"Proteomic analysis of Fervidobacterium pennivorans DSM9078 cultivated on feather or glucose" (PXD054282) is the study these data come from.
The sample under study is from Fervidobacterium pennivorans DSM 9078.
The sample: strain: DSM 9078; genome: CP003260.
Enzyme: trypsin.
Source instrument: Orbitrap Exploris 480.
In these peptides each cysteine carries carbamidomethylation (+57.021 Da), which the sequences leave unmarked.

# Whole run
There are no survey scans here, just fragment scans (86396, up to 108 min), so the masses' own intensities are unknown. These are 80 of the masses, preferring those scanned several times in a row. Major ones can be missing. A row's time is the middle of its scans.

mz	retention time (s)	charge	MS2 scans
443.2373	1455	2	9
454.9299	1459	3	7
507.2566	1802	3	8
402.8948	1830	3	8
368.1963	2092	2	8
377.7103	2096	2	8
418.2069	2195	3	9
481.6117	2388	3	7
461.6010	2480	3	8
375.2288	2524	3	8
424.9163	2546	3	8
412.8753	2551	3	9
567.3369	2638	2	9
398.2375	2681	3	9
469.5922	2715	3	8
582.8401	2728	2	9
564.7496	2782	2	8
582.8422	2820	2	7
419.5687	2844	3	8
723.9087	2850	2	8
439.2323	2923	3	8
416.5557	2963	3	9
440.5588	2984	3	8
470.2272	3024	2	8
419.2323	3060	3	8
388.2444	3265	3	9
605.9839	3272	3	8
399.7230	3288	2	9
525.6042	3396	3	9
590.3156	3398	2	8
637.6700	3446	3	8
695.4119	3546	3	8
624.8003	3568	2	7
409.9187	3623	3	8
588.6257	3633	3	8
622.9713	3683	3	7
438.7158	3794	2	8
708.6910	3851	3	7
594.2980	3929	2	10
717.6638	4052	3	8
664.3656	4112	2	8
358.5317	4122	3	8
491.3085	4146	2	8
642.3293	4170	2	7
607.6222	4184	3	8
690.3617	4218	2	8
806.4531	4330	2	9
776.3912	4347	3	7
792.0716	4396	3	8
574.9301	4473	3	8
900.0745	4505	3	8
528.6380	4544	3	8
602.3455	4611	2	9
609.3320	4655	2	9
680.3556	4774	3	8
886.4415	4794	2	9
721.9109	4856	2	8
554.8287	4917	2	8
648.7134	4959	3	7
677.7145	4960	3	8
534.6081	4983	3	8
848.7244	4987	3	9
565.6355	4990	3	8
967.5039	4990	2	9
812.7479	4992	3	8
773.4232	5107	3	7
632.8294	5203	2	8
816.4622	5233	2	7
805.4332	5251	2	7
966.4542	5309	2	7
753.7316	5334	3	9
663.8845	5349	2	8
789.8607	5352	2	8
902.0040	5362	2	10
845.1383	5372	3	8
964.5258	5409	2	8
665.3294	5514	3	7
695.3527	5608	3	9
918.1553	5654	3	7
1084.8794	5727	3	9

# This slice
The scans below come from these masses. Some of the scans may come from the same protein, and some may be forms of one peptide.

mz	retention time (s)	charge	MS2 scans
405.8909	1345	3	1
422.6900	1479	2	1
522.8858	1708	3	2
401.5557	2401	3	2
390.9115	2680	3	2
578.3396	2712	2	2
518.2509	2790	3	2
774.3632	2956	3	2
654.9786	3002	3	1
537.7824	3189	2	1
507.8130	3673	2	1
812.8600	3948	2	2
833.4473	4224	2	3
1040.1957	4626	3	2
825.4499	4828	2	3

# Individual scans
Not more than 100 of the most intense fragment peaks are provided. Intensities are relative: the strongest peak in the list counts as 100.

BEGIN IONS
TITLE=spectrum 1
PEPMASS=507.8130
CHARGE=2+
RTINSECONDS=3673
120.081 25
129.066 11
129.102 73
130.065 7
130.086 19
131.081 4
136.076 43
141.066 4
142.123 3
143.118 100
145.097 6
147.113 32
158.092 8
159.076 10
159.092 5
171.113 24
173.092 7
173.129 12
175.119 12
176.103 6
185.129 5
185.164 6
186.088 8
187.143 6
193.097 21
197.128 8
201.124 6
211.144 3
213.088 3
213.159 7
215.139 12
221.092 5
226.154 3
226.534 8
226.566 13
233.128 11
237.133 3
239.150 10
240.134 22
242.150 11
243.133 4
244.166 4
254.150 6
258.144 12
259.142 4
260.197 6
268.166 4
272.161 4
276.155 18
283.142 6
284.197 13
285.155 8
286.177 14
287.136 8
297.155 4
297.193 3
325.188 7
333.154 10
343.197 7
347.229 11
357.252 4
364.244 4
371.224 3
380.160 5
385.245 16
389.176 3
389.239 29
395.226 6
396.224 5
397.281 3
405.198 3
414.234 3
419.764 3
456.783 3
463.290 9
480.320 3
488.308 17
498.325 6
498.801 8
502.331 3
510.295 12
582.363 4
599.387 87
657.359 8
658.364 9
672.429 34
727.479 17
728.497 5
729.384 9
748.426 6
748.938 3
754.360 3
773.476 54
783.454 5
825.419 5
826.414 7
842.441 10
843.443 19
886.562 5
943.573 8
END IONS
Potential peptides:
1. AGLTALVIEK (0.99)
Source protein: Thioredoxin reductase (Ferpe_1185, H9UCN5)
Fragment matches:
129.102: y1-H2O
773.476: y7
672.429: y6
147.113: y1
389.239: y3
130.086: y1-NH3
276.155: y2
488.308: y4
385.245: int. TALV
286.177: int. LTA
284.197: int. ALV
258.144: y2-H2O
242.150: b3
129.066: b2
463.290: y9-H2O++
943.573: y9
325.188: b4-H2O
343.197: b4
254.150: int. GLT-H2O
396.224: b5-H2O
886.562: y8
268.166: int. LTA-H2O
272.161: int. GLT
397.281: int. ALVI
414.234: b5
Probably mixed in: GLNAFYSIK (2+, m/z 506.78): b2 171.113, y2 260.197, b3 285.155, y3 347.229, y4 510.295, y5 657.359, y7 842.441

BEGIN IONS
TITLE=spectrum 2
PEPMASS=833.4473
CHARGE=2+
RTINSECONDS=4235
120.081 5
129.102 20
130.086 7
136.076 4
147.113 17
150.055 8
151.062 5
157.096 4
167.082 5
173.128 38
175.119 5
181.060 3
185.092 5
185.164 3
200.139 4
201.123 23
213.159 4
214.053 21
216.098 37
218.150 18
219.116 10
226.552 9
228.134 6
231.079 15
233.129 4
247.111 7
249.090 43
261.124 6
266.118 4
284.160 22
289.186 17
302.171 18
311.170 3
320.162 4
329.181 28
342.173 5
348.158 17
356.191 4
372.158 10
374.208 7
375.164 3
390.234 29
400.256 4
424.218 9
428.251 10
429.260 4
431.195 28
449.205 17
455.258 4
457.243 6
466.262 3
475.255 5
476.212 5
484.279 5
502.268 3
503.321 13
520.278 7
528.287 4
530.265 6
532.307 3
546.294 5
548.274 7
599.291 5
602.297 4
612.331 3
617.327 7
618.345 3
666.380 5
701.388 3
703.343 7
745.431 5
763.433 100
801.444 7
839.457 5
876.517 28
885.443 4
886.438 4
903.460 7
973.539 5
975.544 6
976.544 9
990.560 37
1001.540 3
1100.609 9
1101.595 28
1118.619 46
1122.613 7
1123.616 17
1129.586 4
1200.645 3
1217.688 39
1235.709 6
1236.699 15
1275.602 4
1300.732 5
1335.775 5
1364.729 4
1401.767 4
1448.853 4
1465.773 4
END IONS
Potential peptides:
1. SITM(+15.99)VQNLPYLTAAK (0.99)
Source protein: Thioredoxin reductase (Ferpe_1185, H9UCN5)
Fragment matches:
763.433: y7
1118.619: y10
249.090: int. TM(+15.99)
1217.688: y11
173.128: a2
990.560: y9
390.234: y4
1101.595: y10-NH3
431.195: b4-H2O
876.517: y8
201.123: b2
284.160: b3-H2O
129.102: y1-H2O
218.150: y2
302.171: b3
449.205: b4
147.113: y1
289.186: y3
348.158: int. TM(+15.99)V
231.079: int. TM(+15.99)-H2O
503.321: y5
219.116: int. M(+15.99)V-CO
1100.609: y10-H2O
548.274: b5
617.327: int. PYLTAA
520.278: a5
130.086: y1-NH3
247.111: int. M(+15.99)V
903.460: b8
374.208: int. LPY
801.444: parent-CH4SO++
530.265: b5-H2O
261.124: int. PY
228.134: int. VQ
546.294: int. PYLTA
475.255: int. PYLT
666.380: y6
973.539: y9-NH3
839.457: b8-CH4SO
1300.732: y12-CH4SO
484.279: b5-CH4SO
356.191: int. QNL
886.438: b8-NH3
1465.773: y13
233.129: int. PY-CO
200.139: y2-H2O
136.076: Y immonium
455.258: int. VQNL
1364.729: y12
885.443: b8-H2O
1401.767: y13-CH4SO
612.331: b6-CH4SO

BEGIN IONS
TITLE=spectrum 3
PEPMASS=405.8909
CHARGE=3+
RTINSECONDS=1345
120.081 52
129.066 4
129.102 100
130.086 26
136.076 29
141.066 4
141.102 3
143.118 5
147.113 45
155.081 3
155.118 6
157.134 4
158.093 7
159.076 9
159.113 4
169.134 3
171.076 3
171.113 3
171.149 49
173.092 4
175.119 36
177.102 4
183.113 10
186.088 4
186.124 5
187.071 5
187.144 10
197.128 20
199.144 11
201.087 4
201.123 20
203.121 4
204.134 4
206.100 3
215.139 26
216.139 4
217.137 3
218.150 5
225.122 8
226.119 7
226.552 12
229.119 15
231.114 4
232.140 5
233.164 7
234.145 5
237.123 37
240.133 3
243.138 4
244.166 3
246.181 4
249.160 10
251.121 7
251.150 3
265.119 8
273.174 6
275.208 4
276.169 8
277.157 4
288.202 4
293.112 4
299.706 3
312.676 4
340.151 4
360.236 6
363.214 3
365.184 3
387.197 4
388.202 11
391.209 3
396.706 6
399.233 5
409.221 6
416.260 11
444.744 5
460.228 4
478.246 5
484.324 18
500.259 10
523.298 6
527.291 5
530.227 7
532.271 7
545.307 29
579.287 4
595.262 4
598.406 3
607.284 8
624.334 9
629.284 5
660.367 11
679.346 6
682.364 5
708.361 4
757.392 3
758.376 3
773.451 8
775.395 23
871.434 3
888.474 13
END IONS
Potential peptides:
1. VVELDDGNKVK (0.99)
Source protein: Thioredoxin reductase (Ferpe_1185, H9UCN5)
Fragment matches:
129.102: y1-H2O
171.149: a2
147.113: y1
130.086: y1-NH3
775.395: y7
888.474: y8
660.367: y6
388.202: y7++
199.144: b2
500.259: y9-H2O++
273.174: y5++
444.744: y8++
399.233: int. GNKV
246.181: y2
758.376: y7-NH3

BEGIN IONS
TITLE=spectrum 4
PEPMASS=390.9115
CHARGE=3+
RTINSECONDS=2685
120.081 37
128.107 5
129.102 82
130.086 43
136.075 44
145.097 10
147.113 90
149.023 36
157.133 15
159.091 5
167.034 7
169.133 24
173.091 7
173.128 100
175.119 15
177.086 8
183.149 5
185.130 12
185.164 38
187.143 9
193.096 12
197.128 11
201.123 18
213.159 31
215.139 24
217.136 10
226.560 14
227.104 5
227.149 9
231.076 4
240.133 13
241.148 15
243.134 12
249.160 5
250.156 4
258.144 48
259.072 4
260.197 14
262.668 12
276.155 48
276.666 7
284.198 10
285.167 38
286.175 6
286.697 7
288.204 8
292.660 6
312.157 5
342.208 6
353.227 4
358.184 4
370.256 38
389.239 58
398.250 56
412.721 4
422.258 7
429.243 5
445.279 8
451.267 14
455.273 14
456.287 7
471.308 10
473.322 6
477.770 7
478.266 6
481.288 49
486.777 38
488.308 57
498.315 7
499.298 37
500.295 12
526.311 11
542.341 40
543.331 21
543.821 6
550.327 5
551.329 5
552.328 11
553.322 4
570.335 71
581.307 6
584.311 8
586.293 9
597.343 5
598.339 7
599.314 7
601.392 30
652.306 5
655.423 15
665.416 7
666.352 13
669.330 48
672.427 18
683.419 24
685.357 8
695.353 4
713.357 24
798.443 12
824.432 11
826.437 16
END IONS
Relative to scan 1, this peptide measures about 156.10 Da heavier. Recurring here: that scan's y1, y2, y3, y4 and y6. Shifted by that mass: that scan's b2 to 285.167 (b3 here), b3 to 398.250 (b4 here), b4 to 499.298 (b5 here), b5 to 570.335 (b6 here).
Potential peptides:
1. RAGLTALVIEK (0.99)
Source protein: Thioredoxin reductase (Ferpe_1185, H9UCN5)
Fragment matches:
147.113: y1
129.102: y1-H2O
570.335: b6
389.239: y3
488.308: y4
398.250: b4
481.288: b5-H2O
276.155: y2
258.144: y2-H2O
130.086: y1-NH3
542.341: a6
285.167: b3
370.256: a4
499.298: b5
601.392: y5
683.419: b7
672.427: y6
655.423: a7
241.148: b5-H2O++
552.328: b6-H2O
284.198: int. ALV
276.666: b6-H2O++
286.175: int. LTA
250.156: b5++

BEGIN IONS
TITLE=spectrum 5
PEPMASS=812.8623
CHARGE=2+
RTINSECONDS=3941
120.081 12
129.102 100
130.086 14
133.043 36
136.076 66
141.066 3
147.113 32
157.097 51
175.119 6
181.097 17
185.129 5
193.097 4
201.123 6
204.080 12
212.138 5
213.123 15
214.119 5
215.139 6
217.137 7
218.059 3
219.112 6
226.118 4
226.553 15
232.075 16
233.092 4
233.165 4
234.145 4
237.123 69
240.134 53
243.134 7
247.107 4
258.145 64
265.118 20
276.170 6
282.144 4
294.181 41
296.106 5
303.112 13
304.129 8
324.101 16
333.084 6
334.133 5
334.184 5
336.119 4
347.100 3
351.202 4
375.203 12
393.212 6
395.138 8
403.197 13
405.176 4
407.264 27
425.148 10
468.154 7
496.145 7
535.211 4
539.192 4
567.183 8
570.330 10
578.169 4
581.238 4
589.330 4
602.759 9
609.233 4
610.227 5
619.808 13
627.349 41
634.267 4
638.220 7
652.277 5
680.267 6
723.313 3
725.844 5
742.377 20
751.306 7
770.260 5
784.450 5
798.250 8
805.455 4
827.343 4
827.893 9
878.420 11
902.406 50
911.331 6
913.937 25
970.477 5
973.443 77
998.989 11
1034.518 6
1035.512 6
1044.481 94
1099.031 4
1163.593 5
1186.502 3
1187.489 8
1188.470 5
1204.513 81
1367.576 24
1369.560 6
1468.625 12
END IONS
Potential peptides:
1. GVTYCAACDGYLFK (0.99)
Source protein: Thioredoxin reductase (Ferpe_1185, H9UCN5)
Fragment matches:
129.102: a2
1044.481: y9
1204.513: y10
973.443: y8
237.123: int. TY-CO
136.076: Y immonium
258.145: b3
240.134: b3-H2O
157.097: b2
902.406: y7
294.181: y2
627.349: y5
133.043: C(cam) immonium
147.113: y1
407.264: y3
1367.576: y11
742.377: y6
265.118: int. TY
324.101: int. YC
232.075: int. CA
130.086: y1-NH3
403.197: b4-H2O
303.112: int. CAA
120.081: F immonium
1468.625: y12
204.080: int. CA-CO
425.148: int. TYC
570.330: y4
602.759: y10++
1187.489: y10-NH3
395.138: int. YCA
496.145: int. CDGY
333.084: int. CDG
201.123: int. VT
276.170: y2-H2O
296.106: int. YC-CO
652.277: b6
336.119: int. DGY
581.238: b5
634.267: b6-H2O
247.107: int. TY-H2O
723.313: b7
1186.502: y10-H2O
347.100: int. ACD

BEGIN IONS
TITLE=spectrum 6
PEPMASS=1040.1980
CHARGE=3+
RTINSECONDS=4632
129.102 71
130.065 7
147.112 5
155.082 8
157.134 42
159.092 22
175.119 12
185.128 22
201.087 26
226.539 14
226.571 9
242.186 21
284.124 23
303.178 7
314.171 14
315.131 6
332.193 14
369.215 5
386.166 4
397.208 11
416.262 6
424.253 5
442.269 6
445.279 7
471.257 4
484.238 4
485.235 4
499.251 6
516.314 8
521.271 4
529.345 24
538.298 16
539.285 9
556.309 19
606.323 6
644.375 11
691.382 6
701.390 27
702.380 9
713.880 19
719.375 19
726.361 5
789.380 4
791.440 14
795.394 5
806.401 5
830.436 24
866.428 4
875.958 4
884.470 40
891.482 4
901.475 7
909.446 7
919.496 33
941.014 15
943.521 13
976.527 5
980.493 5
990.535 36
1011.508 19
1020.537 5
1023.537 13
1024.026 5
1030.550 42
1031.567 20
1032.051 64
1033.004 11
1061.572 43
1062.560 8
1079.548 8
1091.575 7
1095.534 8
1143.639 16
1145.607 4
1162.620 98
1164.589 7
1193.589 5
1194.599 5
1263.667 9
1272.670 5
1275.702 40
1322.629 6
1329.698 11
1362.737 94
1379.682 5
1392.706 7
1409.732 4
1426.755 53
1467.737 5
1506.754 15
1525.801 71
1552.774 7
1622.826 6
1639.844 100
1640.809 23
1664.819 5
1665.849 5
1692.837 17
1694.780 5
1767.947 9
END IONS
Potential peptides:
1. AIEGGAVTQTHVVENWPGEISIEGQALGQK (0.50)
2. ALEGGAVTQTHVVENWPGEISIEGQALGQK (0.50)
The sequence fits with Ile and with Leu.
Source protein: Thioredoxin reductase (Ferpe_1185, H9UCN5)
Fragment matches, taking the likeliest candidate:
129.102: y1-H2O
1426.755: y14
1030.550: y10
157.134: a2
701.390: y7
830.436: y8
284.124: int. PGE
159.092: W immonium
185.128: b2
713.880: y14++
1692.837: b16
1143.639: y11
1506.754: b15
314.171: b3
332.193: y3
943.521: y9
1329.698: y13
397.208: int. PGEI
644.375: y6
1263.667: b13
516.314: y5
1164.589: b12
1392.706: b14
445.279: y4
499.251: b6
315.131: int. EGQ
1467.737: y28++
1272.670: y12
147.112: y1
1409.732: y14-NH3
386.166: int. EGQA
471.257: a6
484.238: int. PGEIS

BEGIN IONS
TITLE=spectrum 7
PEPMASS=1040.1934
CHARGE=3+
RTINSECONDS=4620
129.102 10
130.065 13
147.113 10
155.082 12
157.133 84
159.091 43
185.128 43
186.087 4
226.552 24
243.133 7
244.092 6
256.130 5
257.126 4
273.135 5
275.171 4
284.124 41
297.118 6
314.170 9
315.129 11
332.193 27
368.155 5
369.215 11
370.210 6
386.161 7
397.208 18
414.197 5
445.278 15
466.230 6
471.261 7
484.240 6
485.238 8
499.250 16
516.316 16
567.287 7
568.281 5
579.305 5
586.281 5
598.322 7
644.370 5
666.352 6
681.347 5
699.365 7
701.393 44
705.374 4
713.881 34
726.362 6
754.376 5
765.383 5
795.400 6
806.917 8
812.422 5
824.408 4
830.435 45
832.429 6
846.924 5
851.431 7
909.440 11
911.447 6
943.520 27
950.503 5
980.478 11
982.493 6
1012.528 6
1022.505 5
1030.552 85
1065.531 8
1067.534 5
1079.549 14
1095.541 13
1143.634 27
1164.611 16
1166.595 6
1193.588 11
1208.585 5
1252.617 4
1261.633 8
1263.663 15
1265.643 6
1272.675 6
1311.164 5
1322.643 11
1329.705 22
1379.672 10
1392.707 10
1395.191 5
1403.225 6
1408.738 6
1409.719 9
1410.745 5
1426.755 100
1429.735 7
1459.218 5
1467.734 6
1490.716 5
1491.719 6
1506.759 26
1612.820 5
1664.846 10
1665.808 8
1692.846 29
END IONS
Potential peptides:
1. AIEGGAVTQTHVVENWPGEISIEGQALGQK (0.50)
2. ALEGGAVTQTHVVENWPGEISIEGQALGQK (0.50)
The sequence fits with Ile and with Leu.
Source protein: Thioredoxin reductase (Ferpe_1185, H9UCN5)
Fragment matches, taking the likeliest candidate:
1426.755: y14
1030.552: y10
157.133: a2
830.435: y8
701.393: y7
159.091: W immonium
185.128: b2
284.124: int. PGE
713.881: y14++
1692.846: b16
332.193: y3
1143.634: y11
943.520: y9
1506.759: b15
1329.705: y13
397.208: int. PGEI
1164.611: b12
499.250: b6
516.316: y5
445.278: y4
1263.663: b13
155.082: int. PG
315.129: int. EGQ
1664.846: a16
1392.707: b14
147.113: y1
129.102: y1-H2O
314.170: b3
1409.719: y14-NH3
1065.531: b11
806.917: y15++
598.322: b7
699.365: b8
243.133: int. IE
1408.738: y14-H2O
297.118: int. EGQ-H2O
1272.675: y12
911.447: b10-NH3
484.240: int. PGEIS
1467.734: y28++
244.092: int. EN
1012.528: y10-H2O
1403.225: y27++
370.210: int. GQAL
812.422: y8-H2O
1459.218: y28-NH3++
681.347: b8-H2O
1612.820: y15
846.924: b16++
644.370: y6
186.087: int. GQ
705.374: y14-NH3++
257.126: int. GQA
275.171: y2
1252.617: y23-NH3++

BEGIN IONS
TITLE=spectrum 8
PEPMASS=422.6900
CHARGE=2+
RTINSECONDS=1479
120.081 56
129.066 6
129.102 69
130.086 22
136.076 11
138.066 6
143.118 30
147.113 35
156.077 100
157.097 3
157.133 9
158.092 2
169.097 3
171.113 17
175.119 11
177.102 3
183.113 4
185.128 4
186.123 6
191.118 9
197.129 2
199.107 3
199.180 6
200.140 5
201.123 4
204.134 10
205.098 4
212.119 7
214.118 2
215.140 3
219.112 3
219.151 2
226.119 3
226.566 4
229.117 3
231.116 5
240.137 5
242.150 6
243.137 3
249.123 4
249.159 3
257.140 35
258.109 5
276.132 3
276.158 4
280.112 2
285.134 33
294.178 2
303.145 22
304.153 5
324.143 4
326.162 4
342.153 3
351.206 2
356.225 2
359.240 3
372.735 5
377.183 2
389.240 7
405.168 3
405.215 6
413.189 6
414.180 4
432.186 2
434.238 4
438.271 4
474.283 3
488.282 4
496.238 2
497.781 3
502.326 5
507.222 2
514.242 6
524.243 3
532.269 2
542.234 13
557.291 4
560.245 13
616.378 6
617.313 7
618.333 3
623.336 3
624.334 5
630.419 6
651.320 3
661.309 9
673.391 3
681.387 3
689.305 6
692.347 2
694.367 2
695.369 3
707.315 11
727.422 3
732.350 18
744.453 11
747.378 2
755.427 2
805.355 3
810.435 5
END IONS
Potential peptides:
1. HFGAEFH (0.98)
Source protein: Thioredoxin reductase (Ferpe_1185, H9UCN5)
Fragment matches:
156.077: y1
120.081: F immonium
257.140: a2
285.134: b2
303.145: y2
542.234: b5
560.245: y5
707.315: y6
661.309: a6
514.242: a5
689.305: b6
138.066: y1-H2O
413.189: b4
258.109: int. GAE
414.180: parent-NH3++
324.143: b3-H2O
276.132: int. FGA
342.153: b3
432.186: y3

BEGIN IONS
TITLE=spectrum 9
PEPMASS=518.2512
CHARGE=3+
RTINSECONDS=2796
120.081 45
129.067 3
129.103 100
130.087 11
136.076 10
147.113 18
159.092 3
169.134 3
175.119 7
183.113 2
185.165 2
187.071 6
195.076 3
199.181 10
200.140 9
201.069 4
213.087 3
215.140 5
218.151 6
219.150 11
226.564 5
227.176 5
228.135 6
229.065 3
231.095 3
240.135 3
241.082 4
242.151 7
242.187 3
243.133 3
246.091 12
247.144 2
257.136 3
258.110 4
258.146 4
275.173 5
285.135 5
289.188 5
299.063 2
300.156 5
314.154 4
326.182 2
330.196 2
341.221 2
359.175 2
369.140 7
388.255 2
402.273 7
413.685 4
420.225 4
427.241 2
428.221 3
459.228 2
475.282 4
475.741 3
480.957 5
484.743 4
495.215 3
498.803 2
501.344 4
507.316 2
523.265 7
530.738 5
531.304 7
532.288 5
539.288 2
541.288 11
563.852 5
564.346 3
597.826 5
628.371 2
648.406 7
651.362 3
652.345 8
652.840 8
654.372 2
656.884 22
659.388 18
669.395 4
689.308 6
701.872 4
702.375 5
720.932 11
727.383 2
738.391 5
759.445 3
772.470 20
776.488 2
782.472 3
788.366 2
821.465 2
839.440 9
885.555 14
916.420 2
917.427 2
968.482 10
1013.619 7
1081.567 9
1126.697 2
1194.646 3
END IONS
Potential peptides:
1. HFGAEFHYAFAQK (0.99)
Source protein: Thioredoxin reductase (Ferpe_1185, H9UCN5)
Fragment matches:
129.103: y1-H2O
120.081: F immonium
147.113: y1
130.087: y1-NH3
136.076: Y immonium
689.308: b6
530.738: b9++
275.173: y2
285.135: b2
413.685: b7++
258.146: y2-NH3
257.136: a2
495.215: b8++
727.383: y6
247.144: y4++
Probably mixed in: MNIILETSKGQYR (3+, m/z 518.28): y1 175.119, b2 246.091, b3 359.175, y4 523.265, y5 651.362, y6 738.391, y7 839.440, y8 968.482, y9 1081.567, y10 1194.646

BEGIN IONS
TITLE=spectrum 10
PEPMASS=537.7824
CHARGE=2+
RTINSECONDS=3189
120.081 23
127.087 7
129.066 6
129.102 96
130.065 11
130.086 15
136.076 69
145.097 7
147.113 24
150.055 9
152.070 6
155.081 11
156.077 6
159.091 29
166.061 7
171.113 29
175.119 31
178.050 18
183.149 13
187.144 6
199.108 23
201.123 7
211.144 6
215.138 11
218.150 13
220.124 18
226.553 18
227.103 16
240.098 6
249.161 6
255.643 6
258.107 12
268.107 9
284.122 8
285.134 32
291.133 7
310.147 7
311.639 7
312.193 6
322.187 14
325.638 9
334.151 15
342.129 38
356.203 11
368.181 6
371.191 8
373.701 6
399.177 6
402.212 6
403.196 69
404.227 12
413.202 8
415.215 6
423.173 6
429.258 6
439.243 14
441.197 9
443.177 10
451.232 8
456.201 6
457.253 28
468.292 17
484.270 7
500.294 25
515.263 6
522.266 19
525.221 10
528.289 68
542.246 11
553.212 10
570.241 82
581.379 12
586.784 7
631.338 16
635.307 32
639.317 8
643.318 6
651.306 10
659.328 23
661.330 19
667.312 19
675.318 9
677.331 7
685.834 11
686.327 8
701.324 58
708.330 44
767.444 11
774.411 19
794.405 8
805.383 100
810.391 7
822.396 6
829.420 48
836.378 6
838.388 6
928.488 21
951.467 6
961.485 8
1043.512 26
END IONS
Potential peptides:
1. LGVPGEAEFR (0.99)
Source protein: Thioredoxin reductase (Ferpe_1185, H9UCN5)
Fragment matches:
805.383: y7
403.196: y7++
708.330: y6
175.119: y1
171.113: b2
120.081: F immonium
522.266: y4
322.187: y2
258.107: int. GEA
651.306: y5
451.232: y3
284.122: int. PGE
240.098: int. GEA-H2O

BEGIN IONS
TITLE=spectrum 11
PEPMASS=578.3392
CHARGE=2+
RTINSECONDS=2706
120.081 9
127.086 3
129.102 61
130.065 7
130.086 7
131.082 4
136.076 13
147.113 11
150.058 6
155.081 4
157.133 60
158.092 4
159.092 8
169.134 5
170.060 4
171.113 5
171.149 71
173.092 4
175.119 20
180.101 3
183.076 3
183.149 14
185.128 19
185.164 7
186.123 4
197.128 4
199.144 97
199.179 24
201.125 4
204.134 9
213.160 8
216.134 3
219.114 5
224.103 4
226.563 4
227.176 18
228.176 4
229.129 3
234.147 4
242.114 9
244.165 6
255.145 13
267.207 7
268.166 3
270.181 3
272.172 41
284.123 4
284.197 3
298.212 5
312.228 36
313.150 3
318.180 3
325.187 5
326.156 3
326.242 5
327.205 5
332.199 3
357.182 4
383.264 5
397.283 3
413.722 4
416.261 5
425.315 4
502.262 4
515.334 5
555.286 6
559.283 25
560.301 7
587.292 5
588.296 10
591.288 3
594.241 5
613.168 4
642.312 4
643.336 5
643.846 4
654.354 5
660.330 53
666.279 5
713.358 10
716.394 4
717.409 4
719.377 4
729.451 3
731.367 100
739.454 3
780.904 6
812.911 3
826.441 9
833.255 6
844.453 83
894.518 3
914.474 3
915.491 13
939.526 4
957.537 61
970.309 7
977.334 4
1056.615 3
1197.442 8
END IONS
Potential peptides:
1. VVILATGTEPR (0.99)
Source protein: Thioredoxin reductase (Ferpe_1185, H9UCN5)
Fragment matches:
731.367: y7
199.144: b2
844.453: y8
171.149: a2
957.537: y9
157.133: int. LA-CO
660.330: y6
272.172: y2
312.228: b3
559.283: y5
199.179: int. IL-CO
175.119: y1
185.128: int. LA
227.176: int. IL
255.145: y2-NH3
713.358: y7-H2O
826.441: y8-H2O
213.160: int. VI
185.164: int. VI-CO
298.212: int. ILA
326.242: int. VIL
155.081: int. AT-H2O
502.262: y4
173.092: int. AT
413.722: y8-H2O++
939.526: y9-H2O
158.092: y1-NH3
357.182: y7-H2O++
425.315: b4
397.283: int. VILA

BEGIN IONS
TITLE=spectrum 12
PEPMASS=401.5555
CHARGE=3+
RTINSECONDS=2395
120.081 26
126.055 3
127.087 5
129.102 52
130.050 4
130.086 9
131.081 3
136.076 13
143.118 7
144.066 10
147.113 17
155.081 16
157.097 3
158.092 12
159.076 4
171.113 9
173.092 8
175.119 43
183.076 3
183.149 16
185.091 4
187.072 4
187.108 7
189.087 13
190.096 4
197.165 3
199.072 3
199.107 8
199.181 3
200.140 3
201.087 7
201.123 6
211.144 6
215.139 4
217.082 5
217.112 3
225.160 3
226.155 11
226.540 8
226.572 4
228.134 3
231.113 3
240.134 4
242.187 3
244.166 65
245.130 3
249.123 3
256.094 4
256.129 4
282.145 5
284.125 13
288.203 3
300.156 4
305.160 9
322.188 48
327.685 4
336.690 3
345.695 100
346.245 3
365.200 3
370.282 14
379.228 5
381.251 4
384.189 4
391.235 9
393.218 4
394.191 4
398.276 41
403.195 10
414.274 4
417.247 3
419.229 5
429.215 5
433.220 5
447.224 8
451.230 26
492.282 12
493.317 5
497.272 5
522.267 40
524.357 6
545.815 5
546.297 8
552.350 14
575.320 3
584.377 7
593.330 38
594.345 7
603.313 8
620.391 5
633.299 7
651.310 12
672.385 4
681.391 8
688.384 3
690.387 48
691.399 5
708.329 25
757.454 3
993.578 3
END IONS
Against scan 10, this peptide measures about 128.09 Da heavier. Recurring here: that scan's y1, y2, y3, y4, y5, y6 and y7++.
Potential peptides:
1. KLGVPGEAEFR (0.99)
Source protein: Thioredoxin reductase (Ferpe_1185, H9UCN5)
Fragment matches:
322.188: y2
175.119: y1
398.276: b4
522.267: y4
451.230: y3
120.081: F immonium
708.329: y6
370.282: a4
552.350: b6
284.125: int. PGE
651.310: y5
158.092: y1-NH3
403.195: y7++
305.160: y2-NH3
681.391: b7
633.299: y5-H2O
524.357: a6
433.220: y3-H2O
381.251: b4-NH3
394.191: y7-H2O++
242.187: b2
225.160: b2-NH3
217.112: y3-H2O++

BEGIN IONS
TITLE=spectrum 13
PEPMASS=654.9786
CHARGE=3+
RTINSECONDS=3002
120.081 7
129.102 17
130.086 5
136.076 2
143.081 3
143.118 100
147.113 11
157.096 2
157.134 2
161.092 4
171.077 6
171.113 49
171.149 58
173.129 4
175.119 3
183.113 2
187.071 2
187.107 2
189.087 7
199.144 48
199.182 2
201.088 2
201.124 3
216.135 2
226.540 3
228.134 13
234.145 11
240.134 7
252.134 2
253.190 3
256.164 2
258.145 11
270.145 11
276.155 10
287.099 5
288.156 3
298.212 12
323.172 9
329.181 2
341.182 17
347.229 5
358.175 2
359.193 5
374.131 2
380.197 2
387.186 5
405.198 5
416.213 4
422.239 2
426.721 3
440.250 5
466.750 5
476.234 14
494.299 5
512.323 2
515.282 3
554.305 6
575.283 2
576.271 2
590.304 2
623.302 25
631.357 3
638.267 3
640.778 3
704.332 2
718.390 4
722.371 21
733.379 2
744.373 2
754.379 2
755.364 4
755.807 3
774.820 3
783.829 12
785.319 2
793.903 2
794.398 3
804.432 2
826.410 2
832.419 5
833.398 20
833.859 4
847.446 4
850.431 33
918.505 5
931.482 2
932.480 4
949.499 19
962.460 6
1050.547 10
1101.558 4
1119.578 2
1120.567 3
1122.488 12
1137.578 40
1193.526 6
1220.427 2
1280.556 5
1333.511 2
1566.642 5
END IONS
Potential peptides:
1. VVVVGGGDSACDESHFLSK (0.99)
Source protein: Thioredoxin reductase (Ferpe_1185, H9UCN5)
Fragment matches:
171.149: a2
199.144: b2
129.102: y1-H2O
783.829: y15++
298.212: b3
1122.488: y9
147.113: y1
234.145: y2
120.081: F immonium
1193.526: y10
962.460: y8
130.086: y1-NH3
347.229: y3
1566.642: y15
287.099: int. GGGD
1280.556: y11
494.299: y4
718.390: y6
631.357: y5
640.778: y11++
774.820: y15-H2O++
216.135: y2-H2O
256.164: int. VVG

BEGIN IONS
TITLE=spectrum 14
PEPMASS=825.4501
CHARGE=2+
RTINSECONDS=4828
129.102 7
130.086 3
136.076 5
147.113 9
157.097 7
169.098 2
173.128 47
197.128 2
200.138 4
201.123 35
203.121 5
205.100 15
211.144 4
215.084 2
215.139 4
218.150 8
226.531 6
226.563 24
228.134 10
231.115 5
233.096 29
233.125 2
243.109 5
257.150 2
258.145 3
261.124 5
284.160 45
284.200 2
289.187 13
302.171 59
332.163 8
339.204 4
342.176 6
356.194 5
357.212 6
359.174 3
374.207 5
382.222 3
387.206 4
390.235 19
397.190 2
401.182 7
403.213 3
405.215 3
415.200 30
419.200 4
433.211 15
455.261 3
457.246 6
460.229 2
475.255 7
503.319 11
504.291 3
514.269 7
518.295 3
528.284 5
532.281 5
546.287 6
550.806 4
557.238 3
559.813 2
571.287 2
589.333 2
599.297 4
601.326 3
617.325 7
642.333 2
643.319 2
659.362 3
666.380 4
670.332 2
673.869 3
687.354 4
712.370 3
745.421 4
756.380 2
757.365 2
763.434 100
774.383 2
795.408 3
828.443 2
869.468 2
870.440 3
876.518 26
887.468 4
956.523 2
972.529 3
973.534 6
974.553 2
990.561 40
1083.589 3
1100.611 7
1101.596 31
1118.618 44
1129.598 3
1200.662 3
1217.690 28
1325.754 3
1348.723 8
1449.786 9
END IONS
Relative to scan 2, this peptide measures about 15.99 Da lighter. Shared peaks include scan 2's y4, y5, y6, y7, y8, y9, y10 and y11. Moved by the same mass: scan 2's b4 to 433.211, b5 to 532.281, b8 to 887.468, y12 to 1348.723, y13 to 1449.786.
Potential peptides:
1. SITMVQNLPYLTAAK (0.99)
Source protein: Thioredoxin reductase (Ferpe_1185, H9UCN5)
Fragment matches:
763.434: y7
302.171: b3
173.128: a2
284.160: b3-H2O
1118.618: y10
990.561: y9
201.123: b2
1101.596: y10-NH3
415.200: b4-H2O
233.096: int. TM
1217.690: y11
876.518: y8
390.235: y4
205.100: int. TM-CO
433.211: b4
289.187: y3
503.319: y5
228.134: int. VQ
1449.786: y13
147.113: y1
1348.723: y12
332.163: int. TMV
218.150: y2
1100.611: y10-H2O
475.255: int. PYLT
617.325: int. PYLTAA
514.269: b5-H2O
129.102: y1-H2O
342.176: int. VQN
973.534: y9-NH3
357.212: int. LTAA
261.124: int. PY
374.207: int. LPY
203.121: int. MV-CO
532.281: b5
243.109: int. QN
231.115: int. MV
356.194: int. QNL
136.076: Y immonium
550.806: y10-H2O++
200.138: y2-H2O
666.380: y6
887.468: b8
745.421: y7-H2O
211.144: int. LP
215.139: int. IT
1200.662: y11-NH3
405.215: a4
359.174: int. MVQ
870.440: b8-NH3
455.261: int. VQNL
130.086: y1-NH3
382.222: y7++
774.383: b7
642.333: b6-H2O
215.084: int. TM-H2O
559.813: y10++
197.128: int. IT-H2O

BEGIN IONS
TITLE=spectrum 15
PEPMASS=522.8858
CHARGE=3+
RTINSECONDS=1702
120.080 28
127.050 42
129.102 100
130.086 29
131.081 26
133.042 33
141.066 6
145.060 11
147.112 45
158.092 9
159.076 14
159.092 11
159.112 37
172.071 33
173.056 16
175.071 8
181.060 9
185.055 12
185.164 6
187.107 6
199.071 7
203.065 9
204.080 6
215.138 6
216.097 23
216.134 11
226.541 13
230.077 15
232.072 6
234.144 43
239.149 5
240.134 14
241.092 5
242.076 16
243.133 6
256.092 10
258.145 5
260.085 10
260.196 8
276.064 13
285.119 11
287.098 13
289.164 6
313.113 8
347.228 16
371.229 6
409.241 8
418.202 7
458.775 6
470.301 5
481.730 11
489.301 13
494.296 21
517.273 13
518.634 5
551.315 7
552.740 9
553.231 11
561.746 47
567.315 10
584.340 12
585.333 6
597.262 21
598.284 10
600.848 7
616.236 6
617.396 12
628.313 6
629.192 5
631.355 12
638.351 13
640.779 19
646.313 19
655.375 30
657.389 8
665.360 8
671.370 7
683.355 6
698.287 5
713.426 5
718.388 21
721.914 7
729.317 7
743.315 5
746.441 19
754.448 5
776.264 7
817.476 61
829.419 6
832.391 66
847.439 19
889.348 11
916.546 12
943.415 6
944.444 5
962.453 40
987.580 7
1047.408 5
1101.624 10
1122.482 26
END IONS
Compared with scan 13, the neutral mass is about 396.28 Da lighter. Recurring here: that scan's y2, y3, y4, y5, y6, y8, y9 and y11++.
Potential peptides:
1. GGGDSACDESHFLSK (0.99)
Source protein: Thioredoxin reductase (Ferpe_1185, H9UCN5)
Fragment matches:
129.102: y1-H2O
561.746: y9++
147.112: y1
234.144: y2
962.453: y8
172.071: b3
133.042: C(cam) immonium
130.086: y1-NH3
120.080: F immonium
1122.482: y9
597.262: y10++
718.388: y6
494.296: y4
640.779: y11++
347.228: y3
242.076: int. GDS-H2O
230.077: int. GGD
287.098: b4
631.355: y5
553.231: y9-NH3++
481.730: y8++
216.134: y2-H2O
260.085: int. GDS
552.740: y9-H2O++
829.419: y7-H2O
944.444: y8-H2O
698.287: y12++

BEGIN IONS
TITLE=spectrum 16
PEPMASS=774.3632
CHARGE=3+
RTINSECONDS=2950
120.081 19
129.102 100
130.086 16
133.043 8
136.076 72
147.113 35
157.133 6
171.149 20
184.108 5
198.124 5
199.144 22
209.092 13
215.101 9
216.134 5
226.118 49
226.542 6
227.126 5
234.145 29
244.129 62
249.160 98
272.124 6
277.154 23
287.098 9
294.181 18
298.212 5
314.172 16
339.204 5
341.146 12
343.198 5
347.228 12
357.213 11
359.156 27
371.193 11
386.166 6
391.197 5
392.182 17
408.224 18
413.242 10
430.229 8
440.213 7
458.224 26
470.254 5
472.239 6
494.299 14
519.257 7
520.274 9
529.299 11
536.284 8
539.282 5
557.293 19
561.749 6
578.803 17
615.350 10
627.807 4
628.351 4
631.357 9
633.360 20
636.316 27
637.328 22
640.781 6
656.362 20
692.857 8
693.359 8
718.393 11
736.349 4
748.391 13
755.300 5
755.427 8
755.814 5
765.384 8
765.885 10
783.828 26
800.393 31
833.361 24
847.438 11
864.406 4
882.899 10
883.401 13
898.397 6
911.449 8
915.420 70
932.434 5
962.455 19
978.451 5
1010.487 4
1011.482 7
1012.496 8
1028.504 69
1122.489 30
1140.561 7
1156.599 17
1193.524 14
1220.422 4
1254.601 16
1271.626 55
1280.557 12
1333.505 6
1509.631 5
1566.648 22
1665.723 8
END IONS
Compared with scan 13, this peptide measures about 358.15 Da heavier. The peaks in common include scan 13's y6, y8, y9, y10, y11, y11++, y15 and y15++. Shifted by that mass: that scan's b2 to 557.293 (b5 here), b3 to 656.362 (b6 here).
Potential peptides:
1. DKDVVVVGGGDSACDESHFLSK (0.99)
Source protein: Thioredoxin reductase (Ferpe_1185, H9UCN5)
Fragment matches:
129.102: y1-H2O
244.129: b2
226.118: b2-H2O
147.113: y1
1122.489: y9
234.145: y2
359.156: b3
458.224: b4
783.828: y15++
833.361: y16++
1566.648: y15
656.362: b6
962.455: y8
557.293: b5
120.081: F immonium
314.172: int. DVV
130.086: y1-NH3
494.299: y4
1193.524: y10
883.401: y17++ 13C
347.228: y3
1280.557: y11
341.146: b3-H2O
718.393: y6
847.438: y7
529.299: a5
882.899: y17++
413.242: int. DVVV
631.357: y5
287.098: int. GGGD
755.427: b7
430.229: a4
133.043: C(cam) immonium
1665.723: y16
440.213: b4-H2O
640.781: y11++
561.749: y9++
343.198: int. KDV
216.134: a2
1509.631: y14
932.434: y18++
539.282: b5-H2O
298.212: int. VVV

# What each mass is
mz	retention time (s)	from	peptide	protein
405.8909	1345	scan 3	VVELDDGNKVK	Thioredoxin reductase (H9UCN5)
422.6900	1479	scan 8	HFGAEFH	Thioredoxin reductase (H9UCN5)
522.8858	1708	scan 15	GGGDSACDESHFLSK	Thioredoxin reductase (H9UCN5)
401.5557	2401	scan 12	KLGVPGEAEFR	Thioredoxin reductase (H9UCN5)
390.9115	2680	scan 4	RAGLTALVIEK	Thioredoxin reductase (H9UCN5)
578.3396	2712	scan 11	VVILATGTEPR	Thioredoxin reductase (H9UCN5)
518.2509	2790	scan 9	HFGAEFHYAFAQK	Thioredoxin reductase (H9UCN5)
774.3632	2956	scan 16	DKDVVVVGGGDSACDESHFLSK	Thioredoxin reductase (H9UCN5)
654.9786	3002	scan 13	VVVVGGGDSACDESHFLSK	Thioredoxin reductase (H9UCN5)
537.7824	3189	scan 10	LGVPGEAEFR	Thioredoxin reductase (H9UCN5)
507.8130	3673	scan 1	AGLTALVIEK	Thioredoxin reductase (H9UCN5)
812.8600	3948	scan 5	GVTYCAACDGYLFK	Thioredoxin reductase (H9UCN5)
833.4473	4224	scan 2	SITM(+15.99)VQNLPYLTAAK	Thioredoxin reductase (H9UCN5)
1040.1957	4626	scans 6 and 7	AIEGGAVTQTHVVENWPGEISIEGQALGQK (I or L uncertain)	Thioredoxin reductase (H9UCN5)
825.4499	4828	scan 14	SITMVQNLPYLTAAK	Thioredoxin reductase (H9UCN5)

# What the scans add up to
- Scans 1, 2, 3, 4, 5, 6, 7, 8, 9, 10, 11, 12, 13, 14, 15 and 16: 14 peptides of Thioredoxin reductase (Ferpe_1185, H9UCN5). These scans cover residues 39-79, 86-98, 107-117, 120-141, 144-179 and 183-197 of its 318 residues.